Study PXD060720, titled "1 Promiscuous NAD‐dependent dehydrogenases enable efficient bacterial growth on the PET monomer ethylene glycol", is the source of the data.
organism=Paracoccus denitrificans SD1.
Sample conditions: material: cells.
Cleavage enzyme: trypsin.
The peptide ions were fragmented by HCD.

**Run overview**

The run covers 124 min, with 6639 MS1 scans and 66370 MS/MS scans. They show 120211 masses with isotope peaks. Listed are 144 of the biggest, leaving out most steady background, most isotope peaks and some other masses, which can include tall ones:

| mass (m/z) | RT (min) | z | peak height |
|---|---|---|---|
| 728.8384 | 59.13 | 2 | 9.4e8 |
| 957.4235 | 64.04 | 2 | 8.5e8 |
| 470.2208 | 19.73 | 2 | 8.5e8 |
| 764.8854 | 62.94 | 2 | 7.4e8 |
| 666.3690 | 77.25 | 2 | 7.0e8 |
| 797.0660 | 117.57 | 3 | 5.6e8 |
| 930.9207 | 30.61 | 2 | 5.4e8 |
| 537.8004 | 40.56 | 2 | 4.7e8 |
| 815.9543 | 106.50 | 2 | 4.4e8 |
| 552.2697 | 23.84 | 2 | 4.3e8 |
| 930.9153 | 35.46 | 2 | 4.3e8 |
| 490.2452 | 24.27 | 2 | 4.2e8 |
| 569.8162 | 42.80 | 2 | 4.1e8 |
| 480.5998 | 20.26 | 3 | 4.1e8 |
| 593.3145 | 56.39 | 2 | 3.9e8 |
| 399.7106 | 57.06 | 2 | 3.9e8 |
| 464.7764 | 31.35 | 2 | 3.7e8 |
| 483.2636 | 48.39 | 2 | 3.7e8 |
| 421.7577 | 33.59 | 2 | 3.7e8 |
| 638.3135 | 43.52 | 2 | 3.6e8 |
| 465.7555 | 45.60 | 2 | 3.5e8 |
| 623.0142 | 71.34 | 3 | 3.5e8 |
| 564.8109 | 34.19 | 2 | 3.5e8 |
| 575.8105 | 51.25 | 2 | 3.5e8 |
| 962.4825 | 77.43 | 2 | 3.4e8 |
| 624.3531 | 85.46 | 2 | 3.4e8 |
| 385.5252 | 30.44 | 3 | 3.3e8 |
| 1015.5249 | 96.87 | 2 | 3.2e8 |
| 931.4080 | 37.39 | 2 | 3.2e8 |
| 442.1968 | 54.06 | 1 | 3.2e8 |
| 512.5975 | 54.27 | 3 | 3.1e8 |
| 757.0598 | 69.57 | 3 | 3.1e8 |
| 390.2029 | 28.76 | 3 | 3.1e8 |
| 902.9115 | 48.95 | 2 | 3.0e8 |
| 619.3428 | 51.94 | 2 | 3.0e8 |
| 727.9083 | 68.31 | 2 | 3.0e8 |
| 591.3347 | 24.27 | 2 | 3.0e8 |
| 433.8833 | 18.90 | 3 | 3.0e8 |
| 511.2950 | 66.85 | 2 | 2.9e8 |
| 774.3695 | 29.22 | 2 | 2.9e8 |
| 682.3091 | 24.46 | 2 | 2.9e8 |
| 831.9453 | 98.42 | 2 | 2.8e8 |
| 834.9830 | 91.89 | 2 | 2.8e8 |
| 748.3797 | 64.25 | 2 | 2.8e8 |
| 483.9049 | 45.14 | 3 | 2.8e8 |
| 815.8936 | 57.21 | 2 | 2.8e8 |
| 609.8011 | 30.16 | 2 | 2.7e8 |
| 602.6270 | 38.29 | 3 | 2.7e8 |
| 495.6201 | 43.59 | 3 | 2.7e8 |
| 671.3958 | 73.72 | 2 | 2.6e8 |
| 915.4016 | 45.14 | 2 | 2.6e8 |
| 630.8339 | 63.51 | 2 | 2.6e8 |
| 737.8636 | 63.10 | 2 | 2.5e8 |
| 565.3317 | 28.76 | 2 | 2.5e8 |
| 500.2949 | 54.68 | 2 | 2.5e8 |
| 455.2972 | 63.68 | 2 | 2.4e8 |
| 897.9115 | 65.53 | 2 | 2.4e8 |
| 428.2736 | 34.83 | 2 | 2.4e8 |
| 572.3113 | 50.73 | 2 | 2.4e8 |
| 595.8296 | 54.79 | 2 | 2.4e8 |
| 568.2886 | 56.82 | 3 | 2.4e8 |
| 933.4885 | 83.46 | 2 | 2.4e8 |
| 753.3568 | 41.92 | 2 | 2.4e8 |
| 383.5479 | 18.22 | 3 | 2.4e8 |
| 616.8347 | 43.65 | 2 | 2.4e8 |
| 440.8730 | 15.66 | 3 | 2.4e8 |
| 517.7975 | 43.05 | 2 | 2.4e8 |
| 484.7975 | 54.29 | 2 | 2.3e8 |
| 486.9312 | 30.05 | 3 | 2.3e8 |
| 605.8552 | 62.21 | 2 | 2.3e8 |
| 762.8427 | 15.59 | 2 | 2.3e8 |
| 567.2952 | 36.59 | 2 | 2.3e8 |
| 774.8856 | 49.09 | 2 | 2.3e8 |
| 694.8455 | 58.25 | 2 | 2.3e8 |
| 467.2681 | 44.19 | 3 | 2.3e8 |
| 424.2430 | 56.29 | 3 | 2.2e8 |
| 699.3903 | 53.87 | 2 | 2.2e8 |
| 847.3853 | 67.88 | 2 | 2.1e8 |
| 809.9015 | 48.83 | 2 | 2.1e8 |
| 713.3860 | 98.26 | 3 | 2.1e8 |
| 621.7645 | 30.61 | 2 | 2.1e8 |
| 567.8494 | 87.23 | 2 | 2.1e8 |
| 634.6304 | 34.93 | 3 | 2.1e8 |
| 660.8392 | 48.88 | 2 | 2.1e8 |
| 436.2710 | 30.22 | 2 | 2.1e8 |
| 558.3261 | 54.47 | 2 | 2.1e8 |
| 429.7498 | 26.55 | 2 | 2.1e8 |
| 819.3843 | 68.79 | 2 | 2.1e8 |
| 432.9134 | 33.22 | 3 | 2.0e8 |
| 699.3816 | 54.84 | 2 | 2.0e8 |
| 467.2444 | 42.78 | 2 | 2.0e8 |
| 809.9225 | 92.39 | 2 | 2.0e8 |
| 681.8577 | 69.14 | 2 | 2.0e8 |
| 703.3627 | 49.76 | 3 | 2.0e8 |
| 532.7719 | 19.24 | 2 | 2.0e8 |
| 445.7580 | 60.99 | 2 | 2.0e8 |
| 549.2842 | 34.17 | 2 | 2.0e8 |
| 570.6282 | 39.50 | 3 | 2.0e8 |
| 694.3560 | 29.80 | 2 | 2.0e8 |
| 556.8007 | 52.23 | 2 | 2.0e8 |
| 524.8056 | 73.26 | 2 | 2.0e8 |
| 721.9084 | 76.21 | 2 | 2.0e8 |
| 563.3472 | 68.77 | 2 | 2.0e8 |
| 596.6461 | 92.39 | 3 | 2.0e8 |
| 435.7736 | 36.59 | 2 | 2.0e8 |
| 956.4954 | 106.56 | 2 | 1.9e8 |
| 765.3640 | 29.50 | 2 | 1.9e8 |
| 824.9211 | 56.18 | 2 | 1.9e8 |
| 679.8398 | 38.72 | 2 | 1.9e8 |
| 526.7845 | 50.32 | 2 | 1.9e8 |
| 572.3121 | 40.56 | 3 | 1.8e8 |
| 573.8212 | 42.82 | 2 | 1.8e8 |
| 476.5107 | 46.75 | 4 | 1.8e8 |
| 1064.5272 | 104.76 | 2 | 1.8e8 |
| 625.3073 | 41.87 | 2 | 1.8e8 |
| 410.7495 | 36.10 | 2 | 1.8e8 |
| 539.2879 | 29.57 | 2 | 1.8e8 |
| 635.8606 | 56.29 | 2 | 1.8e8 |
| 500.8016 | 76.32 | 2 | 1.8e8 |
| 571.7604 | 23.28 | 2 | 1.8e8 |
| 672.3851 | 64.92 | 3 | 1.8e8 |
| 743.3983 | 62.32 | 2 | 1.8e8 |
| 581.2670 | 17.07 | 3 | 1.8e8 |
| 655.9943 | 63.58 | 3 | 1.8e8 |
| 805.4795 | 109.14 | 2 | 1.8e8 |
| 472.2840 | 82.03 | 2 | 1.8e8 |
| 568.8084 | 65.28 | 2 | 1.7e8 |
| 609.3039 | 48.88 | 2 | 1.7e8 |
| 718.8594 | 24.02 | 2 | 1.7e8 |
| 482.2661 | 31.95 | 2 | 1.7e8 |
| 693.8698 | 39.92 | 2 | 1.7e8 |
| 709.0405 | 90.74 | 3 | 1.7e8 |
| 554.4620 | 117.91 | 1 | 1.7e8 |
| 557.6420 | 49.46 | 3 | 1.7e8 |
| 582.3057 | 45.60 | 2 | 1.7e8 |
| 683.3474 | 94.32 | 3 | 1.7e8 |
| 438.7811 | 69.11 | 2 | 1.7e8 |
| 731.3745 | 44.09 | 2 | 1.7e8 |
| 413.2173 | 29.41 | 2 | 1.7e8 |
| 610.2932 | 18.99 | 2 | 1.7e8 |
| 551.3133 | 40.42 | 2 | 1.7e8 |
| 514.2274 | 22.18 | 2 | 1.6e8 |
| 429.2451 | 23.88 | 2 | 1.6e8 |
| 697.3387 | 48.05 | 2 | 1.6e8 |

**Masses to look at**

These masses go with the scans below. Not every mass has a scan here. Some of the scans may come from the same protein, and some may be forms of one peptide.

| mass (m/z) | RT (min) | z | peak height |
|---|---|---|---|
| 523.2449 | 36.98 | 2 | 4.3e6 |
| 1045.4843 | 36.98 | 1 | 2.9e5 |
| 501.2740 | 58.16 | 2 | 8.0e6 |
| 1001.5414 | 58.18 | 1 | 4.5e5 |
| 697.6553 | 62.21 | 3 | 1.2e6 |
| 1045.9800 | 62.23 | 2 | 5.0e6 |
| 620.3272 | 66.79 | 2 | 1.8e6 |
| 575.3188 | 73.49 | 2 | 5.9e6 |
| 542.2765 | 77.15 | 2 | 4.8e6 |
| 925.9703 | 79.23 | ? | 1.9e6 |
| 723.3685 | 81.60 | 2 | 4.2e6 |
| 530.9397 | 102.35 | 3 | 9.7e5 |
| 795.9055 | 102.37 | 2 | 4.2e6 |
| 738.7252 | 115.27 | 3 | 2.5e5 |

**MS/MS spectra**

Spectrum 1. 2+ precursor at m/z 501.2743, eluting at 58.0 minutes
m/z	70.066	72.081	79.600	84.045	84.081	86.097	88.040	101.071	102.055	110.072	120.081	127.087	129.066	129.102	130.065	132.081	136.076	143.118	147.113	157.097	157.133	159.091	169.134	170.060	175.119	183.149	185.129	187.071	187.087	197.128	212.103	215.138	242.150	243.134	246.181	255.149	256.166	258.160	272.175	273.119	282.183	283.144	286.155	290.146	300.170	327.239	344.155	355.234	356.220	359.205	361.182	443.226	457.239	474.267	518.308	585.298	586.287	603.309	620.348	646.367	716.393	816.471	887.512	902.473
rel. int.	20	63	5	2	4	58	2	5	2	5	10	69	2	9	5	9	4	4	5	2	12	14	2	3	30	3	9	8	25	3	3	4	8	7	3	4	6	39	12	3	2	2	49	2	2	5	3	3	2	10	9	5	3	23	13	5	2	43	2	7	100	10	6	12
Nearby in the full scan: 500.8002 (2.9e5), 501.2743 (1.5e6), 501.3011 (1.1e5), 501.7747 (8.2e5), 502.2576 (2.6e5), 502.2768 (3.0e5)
Candidate: VWIELADR, 99%
Protein: Transcriptional regulator, MerR family (Pden_2866, A1B606)
Interpreted peaks:
  72.081 imm. V
  84.045 imm. E-H2O
  86.097 imm. L/I
  88.040 imm. D
  102.055 imm. E
  157.133 LA-CO internal
  159.091 imm. W
  175.119 y1+
  185.129 LA internal
  187.071 AD internal
  215.138 IE-CO internal
  243.134 IE internal
  258.160 a2+
  272.175 WI-CO internal
  273.119 y2-NH3+
  286.155 b2+
  290.146 y2+
  300.170 WI internal
  344.155 y3-NH3+
  356.220 IEL internal
  361.182 y3+
  443.226 y7-NH3++
  457.239 y4-NH3+
  474.267 y4+
  585.298 y5-H2O+
  586.287 y5-NH3+
  603.309 y5+
  716.393 y6+
  902.473 y7+

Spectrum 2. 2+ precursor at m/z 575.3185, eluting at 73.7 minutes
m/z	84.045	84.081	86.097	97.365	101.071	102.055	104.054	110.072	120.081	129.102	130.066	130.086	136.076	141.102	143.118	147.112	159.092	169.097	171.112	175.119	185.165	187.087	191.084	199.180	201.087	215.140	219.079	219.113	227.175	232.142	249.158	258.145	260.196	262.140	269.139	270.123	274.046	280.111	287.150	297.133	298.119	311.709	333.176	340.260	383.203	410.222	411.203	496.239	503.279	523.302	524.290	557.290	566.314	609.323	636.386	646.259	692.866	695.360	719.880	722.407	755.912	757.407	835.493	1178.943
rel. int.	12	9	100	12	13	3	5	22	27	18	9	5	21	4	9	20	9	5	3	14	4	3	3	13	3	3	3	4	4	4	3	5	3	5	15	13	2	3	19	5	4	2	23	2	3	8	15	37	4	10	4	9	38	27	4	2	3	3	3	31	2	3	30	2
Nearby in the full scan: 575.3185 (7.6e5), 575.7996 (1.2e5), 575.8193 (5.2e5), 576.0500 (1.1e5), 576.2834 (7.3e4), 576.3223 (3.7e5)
Candidate: QWLLIYGEK, 99%
Protein: Transcriptional regulator, MerR family (Pden_2866, A1B606)
Interpreted peaks:
  84.045 imm. E-H2O
  84.081 imm. K-NH3
  86.097 imm. L/I
  101.071 a1+
  102.055 imm. E
  129.102 y1-H2O+
  130.086 y1-NH3+
  136.076 imm. Y
  147.112 y1+
  159.092 imm. W
  199.180 LL-CO internal
  227.175 LL internal
  258.145 y2-H2O+
  287.150 a2+
  297.133 b2-H2O+
  298.119 b2-NH3+
  333.176 y3+
  340.260 LLI internal
  410.222 b3-H2O+
  411.203 b3-NH3+
  496.239 y4+
  523.302 b4-H2O+
  524.290 b4-NH3+
  566.314 precursor-H2O++
  609.323 y5+
  636.386 b5-H2O+
  722.407 y6+
  835.493 y7+

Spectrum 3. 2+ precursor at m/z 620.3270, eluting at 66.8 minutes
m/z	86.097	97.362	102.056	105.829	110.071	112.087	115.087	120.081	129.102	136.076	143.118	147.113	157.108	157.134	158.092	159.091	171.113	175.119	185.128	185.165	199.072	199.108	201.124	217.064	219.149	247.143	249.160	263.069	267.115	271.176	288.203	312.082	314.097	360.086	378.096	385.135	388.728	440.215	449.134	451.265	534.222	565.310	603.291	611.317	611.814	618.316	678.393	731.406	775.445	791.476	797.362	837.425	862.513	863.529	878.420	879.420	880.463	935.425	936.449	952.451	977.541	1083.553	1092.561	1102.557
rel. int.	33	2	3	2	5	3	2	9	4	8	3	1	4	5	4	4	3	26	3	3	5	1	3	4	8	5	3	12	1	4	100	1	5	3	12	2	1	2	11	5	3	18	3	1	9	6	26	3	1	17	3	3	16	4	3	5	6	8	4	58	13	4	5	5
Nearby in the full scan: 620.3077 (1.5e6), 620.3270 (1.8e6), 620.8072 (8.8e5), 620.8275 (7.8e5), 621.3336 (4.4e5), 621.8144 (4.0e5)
Candidate: RFGFSLEDIR, 90%
Protein: Transcriptional regulator, MerR family (Pden_2866, A1B606)
Interpreted peaks:
  86.097 imm. L/I
  102.056 imm. E
  112.087 imm. R-NH3
  120.081 imm. F
  157.108 y1-H2O+
  158.092 y1-NH3+
  175.119 y1+
  201.124 SL internal
  271.176 y2-NH3+
  288.203 y2+
  611.317 precursor-H2O++
  611.814 precursor-NH3++
  837.425 b7+
  935.425 b8-NH3+
  952.451 b8+
  1083.553 y9+
Further peaks fit a co-eluting peptide: M[Oxidation]DDALINYLR [z=2] - b2+ 263.069, b3+ 378.096, b4+ 449.134, y3+ 451.265, y4+ 565.310, y5+ 678.393, y6+ 791.476, y7+ 862.513, y8+ 977.541, y9+ 1092.561

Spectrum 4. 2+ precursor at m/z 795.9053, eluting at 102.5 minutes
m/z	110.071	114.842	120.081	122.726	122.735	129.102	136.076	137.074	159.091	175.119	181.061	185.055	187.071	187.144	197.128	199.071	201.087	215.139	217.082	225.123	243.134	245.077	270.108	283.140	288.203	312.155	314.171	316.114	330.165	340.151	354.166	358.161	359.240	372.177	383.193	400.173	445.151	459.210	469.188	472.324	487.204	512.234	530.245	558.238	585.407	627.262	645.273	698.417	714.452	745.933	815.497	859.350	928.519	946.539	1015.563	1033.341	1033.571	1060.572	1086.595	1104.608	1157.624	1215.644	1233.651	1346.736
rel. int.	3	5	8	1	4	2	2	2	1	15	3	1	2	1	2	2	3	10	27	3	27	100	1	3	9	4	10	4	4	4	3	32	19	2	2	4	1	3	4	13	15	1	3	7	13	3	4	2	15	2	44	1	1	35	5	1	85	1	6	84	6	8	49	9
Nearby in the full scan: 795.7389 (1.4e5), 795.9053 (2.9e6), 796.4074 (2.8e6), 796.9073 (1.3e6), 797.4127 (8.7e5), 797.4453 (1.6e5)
Candidate: DELEASMTELLALR, 99%
Protein: Transcriptional regulator, MerR family (Pden_2866, A1B606)
Interpreted peaks:
  175.119 y1+
  201.087 EA internal
  215.139 EL-CO internal
  217.082 a2+
  225.123 EL-H2O internal
  243.134 EL internal
  245.077 b2+
  288.203 y2+
  314.171 LEA internal
  330.165 a3+
  340.151 b3-H2O+
  354.166 ELE-H2O internal
  358.161 b3+
  359.240 y3+
  372.177 ELE internal
  459.210 a4+
  469.188 b4-H2O+
  472.324 y4+
  487.204 b4+
  530.245 a5+
  558.238 b5+
  585.407 y5+
  627.262 b6-H2O+
  645.273 b6+
  714.452 y6+
  815.497 y7+
  859.350 b8-H2O+
  946.539 y8+
  1015.563 y9-H2O+
  1033.571 y9+
  1086.595 y10-H2O+
  1104.608 y10+
  1215.644 y11-H2O+
  1233.651 y11+
  1346.736 y12+

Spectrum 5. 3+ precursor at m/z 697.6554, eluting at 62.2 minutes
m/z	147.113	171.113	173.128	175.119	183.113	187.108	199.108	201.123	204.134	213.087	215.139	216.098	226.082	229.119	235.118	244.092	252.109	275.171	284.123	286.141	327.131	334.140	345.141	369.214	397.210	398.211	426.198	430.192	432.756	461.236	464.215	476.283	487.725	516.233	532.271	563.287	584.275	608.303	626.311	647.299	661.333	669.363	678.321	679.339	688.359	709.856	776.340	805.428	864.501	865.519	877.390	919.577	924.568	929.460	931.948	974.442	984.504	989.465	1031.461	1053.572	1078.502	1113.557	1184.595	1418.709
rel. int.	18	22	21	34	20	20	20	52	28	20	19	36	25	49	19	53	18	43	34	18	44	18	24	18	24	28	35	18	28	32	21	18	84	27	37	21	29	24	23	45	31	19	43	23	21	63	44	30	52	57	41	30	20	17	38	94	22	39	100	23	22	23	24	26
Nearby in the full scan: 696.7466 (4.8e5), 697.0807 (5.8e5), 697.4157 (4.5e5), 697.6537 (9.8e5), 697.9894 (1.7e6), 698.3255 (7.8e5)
Candidate: NETVSLLDGMGPTEDAGEAGK, 99%
Protein: Transcriptional regulator, MerR family (Pden_2866, A1B606)
Interpreted peaks:
  147.113 y1+
  171.113 PT-CO internal
  173.128 TV-CO internal
  183.113 TV-H2O internal
  187.108 y2-NH3+
  199.108 PT internal
  201.123 TV internal
  204.134 y2+
  216.098 a2+
  226.082 b2-H2O+
  229.119 LD internal
  244.092 b2+
  275.171 y3+
  286.141 LDG internal
  327.131 b3-H2O+
  345.141 b3+
  426.198 b4-H2O+
  430.192 y9-H2O++
  461.236 y5+
  487.725 y10++
  516.233 y11++
  532.271 y6+
  626.311 b6-H2O+
  647.299 y7+
  776.340 y8+
  877.390 y9+
  929.460 b9+
  974.442 y10+
  1031.461 y11+

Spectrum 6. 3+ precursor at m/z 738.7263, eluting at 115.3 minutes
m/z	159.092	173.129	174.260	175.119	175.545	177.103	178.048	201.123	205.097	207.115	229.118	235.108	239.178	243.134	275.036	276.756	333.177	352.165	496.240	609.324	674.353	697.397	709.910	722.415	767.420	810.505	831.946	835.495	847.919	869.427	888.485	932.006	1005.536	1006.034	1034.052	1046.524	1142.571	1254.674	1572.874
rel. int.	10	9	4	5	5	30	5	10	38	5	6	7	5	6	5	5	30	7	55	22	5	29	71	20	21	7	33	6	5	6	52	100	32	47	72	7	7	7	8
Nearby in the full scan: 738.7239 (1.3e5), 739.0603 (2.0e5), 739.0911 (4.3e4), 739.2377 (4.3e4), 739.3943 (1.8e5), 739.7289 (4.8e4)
Relative to scan 2, this peptide measures about 1064.53 Da heavier. The peaks in common include scan 2's y3+, y4+, y5+, y6+ and y7+.
Candidate: FGFSLEDIRQWLLIYGEK, 99%
Protein: Transcriptional regulator, MerR family (Pden_2866, A1B606)
Interpreted peaks:
  159.092 imm. W
  173.129 SL-CO internal
  177.103 a2+
  201.123 SL internal
  205.097 b2+
  207.115 FS-CO internal
  229.118 DI internal
  235.108 FS internal
  243.134 LE internal
  333.177 y3+
  352.165 b3+
  496.240 y4+
  609.324 y5+
  709.910 y11++
  722.415 y6+
  767.420 y12++
  831.946 y13++
  835.495 y7+
  888.485 y14++
  932.006 y15++
  1005.536 y16++
  1006.034 y16++ isotope
  1034.052 y17++

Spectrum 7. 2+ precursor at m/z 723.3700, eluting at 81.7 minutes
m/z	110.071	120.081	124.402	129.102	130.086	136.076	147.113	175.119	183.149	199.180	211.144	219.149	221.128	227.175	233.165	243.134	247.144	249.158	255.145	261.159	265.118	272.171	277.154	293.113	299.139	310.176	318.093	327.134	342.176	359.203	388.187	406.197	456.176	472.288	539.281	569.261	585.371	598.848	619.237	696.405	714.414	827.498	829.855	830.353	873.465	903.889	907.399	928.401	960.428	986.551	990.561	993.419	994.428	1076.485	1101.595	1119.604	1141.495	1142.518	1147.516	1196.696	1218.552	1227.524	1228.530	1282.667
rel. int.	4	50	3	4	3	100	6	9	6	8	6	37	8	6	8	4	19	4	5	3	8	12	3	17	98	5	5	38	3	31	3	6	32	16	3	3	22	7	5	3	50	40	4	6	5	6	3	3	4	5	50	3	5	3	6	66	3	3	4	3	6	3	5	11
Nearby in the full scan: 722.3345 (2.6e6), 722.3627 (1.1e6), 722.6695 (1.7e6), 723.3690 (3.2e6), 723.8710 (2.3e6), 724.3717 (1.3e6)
Candidate: YYEYIELLSPR, 99%
Protein: Transcriptional regulator, MerR family (Pden_2866, A1B606)
Interpreted peaks:
  136.076 imm. Y
  175.119 y1+
  199.180 LL-CO internal
  227.175 LL internal
  243.134 IE internal
  249.158 YI-CO internal
  255.145 y2-NH3+
  265.118 YE-CO internal
  272.171 y2+
  277.154 YI internal
  293.113 YE internal
  299.139 a2+
  327.134 b2+
  342.176 y3-NH3+
  359.203 y3+
  388.187 EYI-H2O internal
  406.197 EYI internal
  456.176 b3+
  472.288 y4+
  569.261 YEYI internal
  585.371 y5+
  619.237 b4+
  696.405 y6-H2O+
  714.414 y6+
  827.498 y7+
  990.561 y8+
  1101.595 y9-H2O+
  1119.604 y9+
  1282.667 y10+

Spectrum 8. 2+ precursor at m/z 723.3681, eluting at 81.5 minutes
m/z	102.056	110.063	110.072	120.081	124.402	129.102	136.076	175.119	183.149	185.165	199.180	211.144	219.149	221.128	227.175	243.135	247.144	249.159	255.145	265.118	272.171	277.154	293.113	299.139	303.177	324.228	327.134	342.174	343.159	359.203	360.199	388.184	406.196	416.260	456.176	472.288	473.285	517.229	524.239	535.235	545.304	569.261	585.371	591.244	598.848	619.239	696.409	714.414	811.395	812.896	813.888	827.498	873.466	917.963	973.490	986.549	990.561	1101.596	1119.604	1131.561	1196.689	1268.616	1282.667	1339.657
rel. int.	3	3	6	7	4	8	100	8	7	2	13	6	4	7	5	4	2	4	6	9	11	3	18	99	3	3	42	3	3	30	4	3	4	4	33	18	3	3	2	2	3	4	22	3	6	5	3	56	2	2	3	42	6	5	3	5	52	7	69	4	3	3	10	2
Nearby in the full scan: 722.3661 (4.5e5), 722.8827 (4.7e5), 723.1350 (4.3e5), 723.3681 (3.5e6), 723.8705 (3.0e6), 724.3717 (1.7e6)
Same precursor as scan 7 and at about the same time. Shared peaks include that scan's y3+, y4+, y5+, y6+, y7+, y8+, y9+ and y10+.
Candidate: YYEYIELLSPR, 99%
Protein: Transcriptional regulator, MerR family (Pden_2866, A1B606)
Interpreted peaks:
  102.056 imm. E
  136.076 imm. Y
  175.119 y1+
  199.180 LL-CO internal
  227.175 LL internal
  243.135 IE internal
  249.159 YI-CO internal
  255.145 y2-NH3+
  265.118 YE-CO internal
  272.171 y2+
  277.154 YI internal
  293.113 YE internal
  299.139 a2+
  327.134 b2+
  342.174 y3-NH3+
  359.203 y3+
  388.184 EYI-H2O internal
  406.196 EYI internal
  456.176 b3+
  472.288 y4+
  569.261 YEYI internal
  585.371 y5+
  591.244 a4+
  619.239 b4+
  696.409 y6-H2O+
  714.414 y6+
  827.498 y7+
  990.561 y8+
  1101.596 y9-H2O+
  1119.604 y9+
  1282.667 y10+

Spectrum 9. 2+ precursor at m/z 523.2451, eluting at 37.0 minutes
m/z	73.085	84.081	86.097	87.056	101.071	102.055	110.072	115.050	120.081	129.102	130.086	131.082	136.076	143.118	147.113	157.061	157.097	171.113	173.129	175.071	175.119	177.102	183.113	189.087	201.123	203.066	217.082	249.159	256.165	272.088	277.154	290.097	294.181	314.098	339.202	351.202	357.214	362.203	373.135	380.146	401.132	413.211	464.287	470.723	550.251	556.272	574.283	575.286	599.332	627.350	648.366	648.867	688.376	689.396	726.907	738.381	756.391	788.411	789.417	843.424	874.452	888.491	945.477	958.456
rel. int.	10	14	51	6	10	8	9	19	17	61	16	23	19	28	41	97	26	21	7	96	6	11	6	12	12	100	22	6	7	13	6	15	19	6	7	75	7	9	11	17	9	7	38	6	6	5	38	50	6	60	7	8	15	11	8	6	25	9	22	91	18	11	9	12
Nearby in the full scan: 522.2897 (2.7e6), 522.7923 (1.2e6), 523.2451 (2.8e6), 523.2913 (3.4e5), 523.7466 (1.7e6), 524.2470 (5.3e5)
Candidate: SDSEYIGFK, 99%
Protein: Transcriptional regulator, MerR family (Pden_2866, A1B606)
Interpreted peaks:
  84.081 imm. K-NH3
  86.097 imm. L/I
  102.055 imm. E
  120.081 imm. F
  129.102 y1-H2O+
  130.086 y1-NH3+
  136.076 imm. Y
  143.118 IG-CO internal
  147.113 y1+
  171.113 IG internal
  175.071 a2+
  189.087 SE-CO internal
  203.066 b2+
  217.082 SE internal
  272.088 b3-H2O+
  277.154 y2-NH3+
  290.097 b3+
  294.181 y2+
  351.202 y3+
  380.146 SEY internal
  401.132 b4-H2O+
  413.211 y7-H2O++
  464.287 y4+
  470.723 y8-H2O++
  627.350 y5+
  738.381 y6-H2O+
  756.391 y6+
  843.424 y7+
  958.456 y8+

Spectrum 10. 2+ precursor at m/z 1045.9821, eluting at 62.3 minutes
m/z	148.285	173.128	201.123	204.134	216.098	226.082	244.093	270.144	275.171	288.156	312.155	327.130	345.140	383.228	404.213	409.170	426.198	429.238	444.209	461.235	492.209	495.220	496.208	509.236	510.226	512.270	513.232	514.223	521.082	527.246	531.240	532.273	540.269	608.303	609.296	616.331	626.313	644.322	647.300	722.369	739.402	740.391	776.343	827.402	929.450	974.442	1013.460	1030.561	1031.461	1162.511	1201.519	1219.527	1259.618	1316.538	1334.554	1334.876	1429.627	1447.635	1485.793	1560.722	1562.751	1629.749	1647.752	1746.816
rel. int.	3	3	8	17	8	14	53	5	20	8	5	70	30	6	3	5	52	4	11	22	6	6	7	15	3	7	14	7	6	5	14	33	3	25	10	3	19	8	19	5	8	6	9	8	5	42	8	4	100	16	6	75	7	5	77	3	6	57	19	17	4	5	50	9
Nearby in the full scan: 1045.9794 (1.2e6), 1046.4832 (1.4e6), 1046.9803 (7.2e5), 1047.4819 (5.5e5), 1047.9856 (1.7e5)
Same neutral mass as scan 5, in a different charge state and at about the same time. Recurring here: that scan's y2+, y3+, y5+, y6+, y7+, y8+, y10+ and y11+.
Candidate: NETVSLLDGMGPTEDAGEAGK, 99%
Protein: Transcriptional regulator, MerR family (Pden_2866, A1B606)
Interpreted peaks:
  173.128 TV-CO internal
  201.123 TV internal
  204.134 y2+
  216.098 a2+
  226.082 b2-H2O+
  244.093 b2+
  270.144 TVS-H2O internal
  275.171 y3+
  288.156 TVS internal
  327.130 b3-H2O+
  345.140 b3+
  404.213 y4+
  426.198 b4-H2O+
  444.209 b4+
  461.235 y5+
  513.232 b5-H2O+
  531.240 b5+
  532.273 y6+
  616.331 a6+
  626.313 b6-H2O+
  644.322 b6+
  647.300 y7+
  739.402 b7-H2O+
  776.343 y8+
  929.450 b9+
  974.442 y10+
  1013.460 y11-H2O+
  1031.461 y11+
  1162.511 y12+
  1201.519 y13-H2O+
  1219.527 y13+
  1316.538 y14-H2O+
  1334.554 y14+
  1429.627 y15-H2O+
  1447.635 y15+
  1560.722 y16+
  1629.749 y17-H2O+
  1647.752 y17+
  1746.816 y18+

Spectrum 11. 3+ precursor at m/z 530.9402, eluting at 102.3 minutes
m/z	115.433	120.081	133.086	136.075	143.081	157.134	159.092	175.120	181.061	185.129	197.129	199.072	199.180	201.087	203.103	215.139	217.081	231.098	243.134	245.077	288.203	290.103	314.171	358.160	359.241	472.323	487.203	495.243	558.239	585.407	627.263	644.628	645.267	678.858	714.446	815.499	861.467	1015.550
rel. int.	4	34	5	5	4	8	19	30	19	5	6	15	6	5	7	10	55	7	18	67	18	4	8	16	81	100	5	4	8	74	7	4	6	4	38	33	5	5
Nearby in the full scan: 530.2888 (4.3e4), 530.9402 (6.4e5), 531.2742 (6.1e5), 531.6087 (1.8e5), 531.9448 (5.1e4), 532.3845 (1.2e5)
The same neutral mass as scan 4, at another charge and at about the same time. Shared peaks include that scan's b6+, y1+, y2+, y3+, y4+, y5+, y6+ and y7+.
Candidate: DELEASMTELLALR, 99%
Protein: Transcriptional regulator, MerR family (Pden_2866, A1B606)
Interpreted peaks:
  157.134 LA-CO internal
  175.120 y1+
  185.129 LA internal
  201.087 EA internal
  203.103 TE-CO internal
  215.139 EL-CO internal
  217.081 a2+
  231.098 TE internal
  243.134 EL internal
  245.077 b2+
  288.203 y2+
  314.171 LEA internal
  358.160 b3+
  359.241 y3+
  472.323 y4+
  487.203 b4+
  558.239 b5+
  585.407 y5+
  627.263 b6-H2O+
  645.267 b6+
  714.446 y6+
  815.499 y7+
  1015.550 y9-H2O+

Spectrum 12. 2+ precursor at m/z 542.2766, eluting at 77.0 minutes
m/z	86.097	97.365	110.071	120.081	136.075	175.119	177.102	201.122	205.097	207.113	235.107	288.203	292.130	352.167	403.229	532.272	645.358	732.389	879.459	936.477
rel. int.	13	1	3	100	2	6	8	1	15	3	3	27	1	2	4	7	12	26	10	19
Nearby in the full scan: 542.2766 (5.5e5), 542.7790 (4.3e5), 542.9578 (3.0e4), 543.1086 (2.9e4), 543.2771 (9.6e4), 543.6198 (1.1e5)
Candidate: FGFSLEDIR, 99%
Protein: Transcriptional regulator, MerR family (Pden_2866, A1B606)
Interpreted peaks:
  86.097 imm. L/I
  120.081 imm. F
  175.119 y1+
  177.102 a2+
  201.122 SL internal
  205.097 b2+
  207.113 FS-CO internal
  235.107 FS internal
  288.203 y2+
  292.130 GFS internal
  352.167 b3+
  403.229 y3+
  532.272 y4+
  645.358 y5+
  732.389 y6+
  879.459 y7+
  936.477 y8+

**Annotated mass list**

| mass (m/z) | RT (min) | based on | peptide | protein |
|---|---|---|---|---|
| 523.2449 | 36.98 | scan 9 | SDSEYIGFK | Transcriptional regulator, MerR family (A1B606) |
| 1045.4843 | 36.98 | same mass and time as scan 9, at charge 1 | SDSEYIGFK | Transcriptional regulator, MerR family (A1B606) |
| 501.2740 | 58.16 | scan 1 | VWIELADR | Transcriptional regulator, MerR family (A1B606) |
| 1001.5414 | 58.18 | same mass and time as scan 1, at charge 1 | VWIELADR | Transcriptional regulator, MerR family (A1B606) |
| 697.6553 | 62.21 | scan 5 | NETVSLLDGMGPTEDAGEAGK | Transcriptional regulator, MerR family (A1B606) |
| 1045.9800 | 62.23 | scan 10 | NETVSLLDGMGPTEDAGEAGK | Transcriptional regulator, MerR family (A1B606) |
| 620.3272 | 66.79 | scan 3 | RFGFSLEDIR | Transcriptional regulator, MerR family (A1B606) |
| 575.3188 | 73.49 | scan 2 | QWLLIYGEK | Transcriptional regulator, MerR family (A1B606) |
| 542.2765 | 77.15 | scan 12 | FGFSLEDIR | Transcriptional regulator, MerR family (A1B606) |
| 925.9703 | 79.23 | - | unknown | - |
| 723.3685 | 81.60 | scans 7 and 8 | YYEYIELLSPR | Transcriptional regulator, MerR family (A1B606) |
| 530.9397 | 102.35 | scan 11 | DELEASMTELLALR | Transcriptional regulator, MerR family (A1B606) |
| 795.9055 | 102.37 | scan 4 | DELEASMTELLALR | Transcriptional regulator, MerR family (A1B606) |
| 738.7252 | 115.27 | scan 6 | FGFSLEDIRQWLLIYGEK | Transcriptional regulator, MerR family (A1B606) |

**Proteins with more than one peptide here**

- Scans 1, 2, 3, 4, 5, 6, 7, 8, 9, 10, 11 and 12: 9 peptides of Transcriptional regulator, MerR family (Pden_2866, A1B606). These scans cover residues 2-10, 25-35, 59-77, 85-92 and 102-136 of its 138 residues.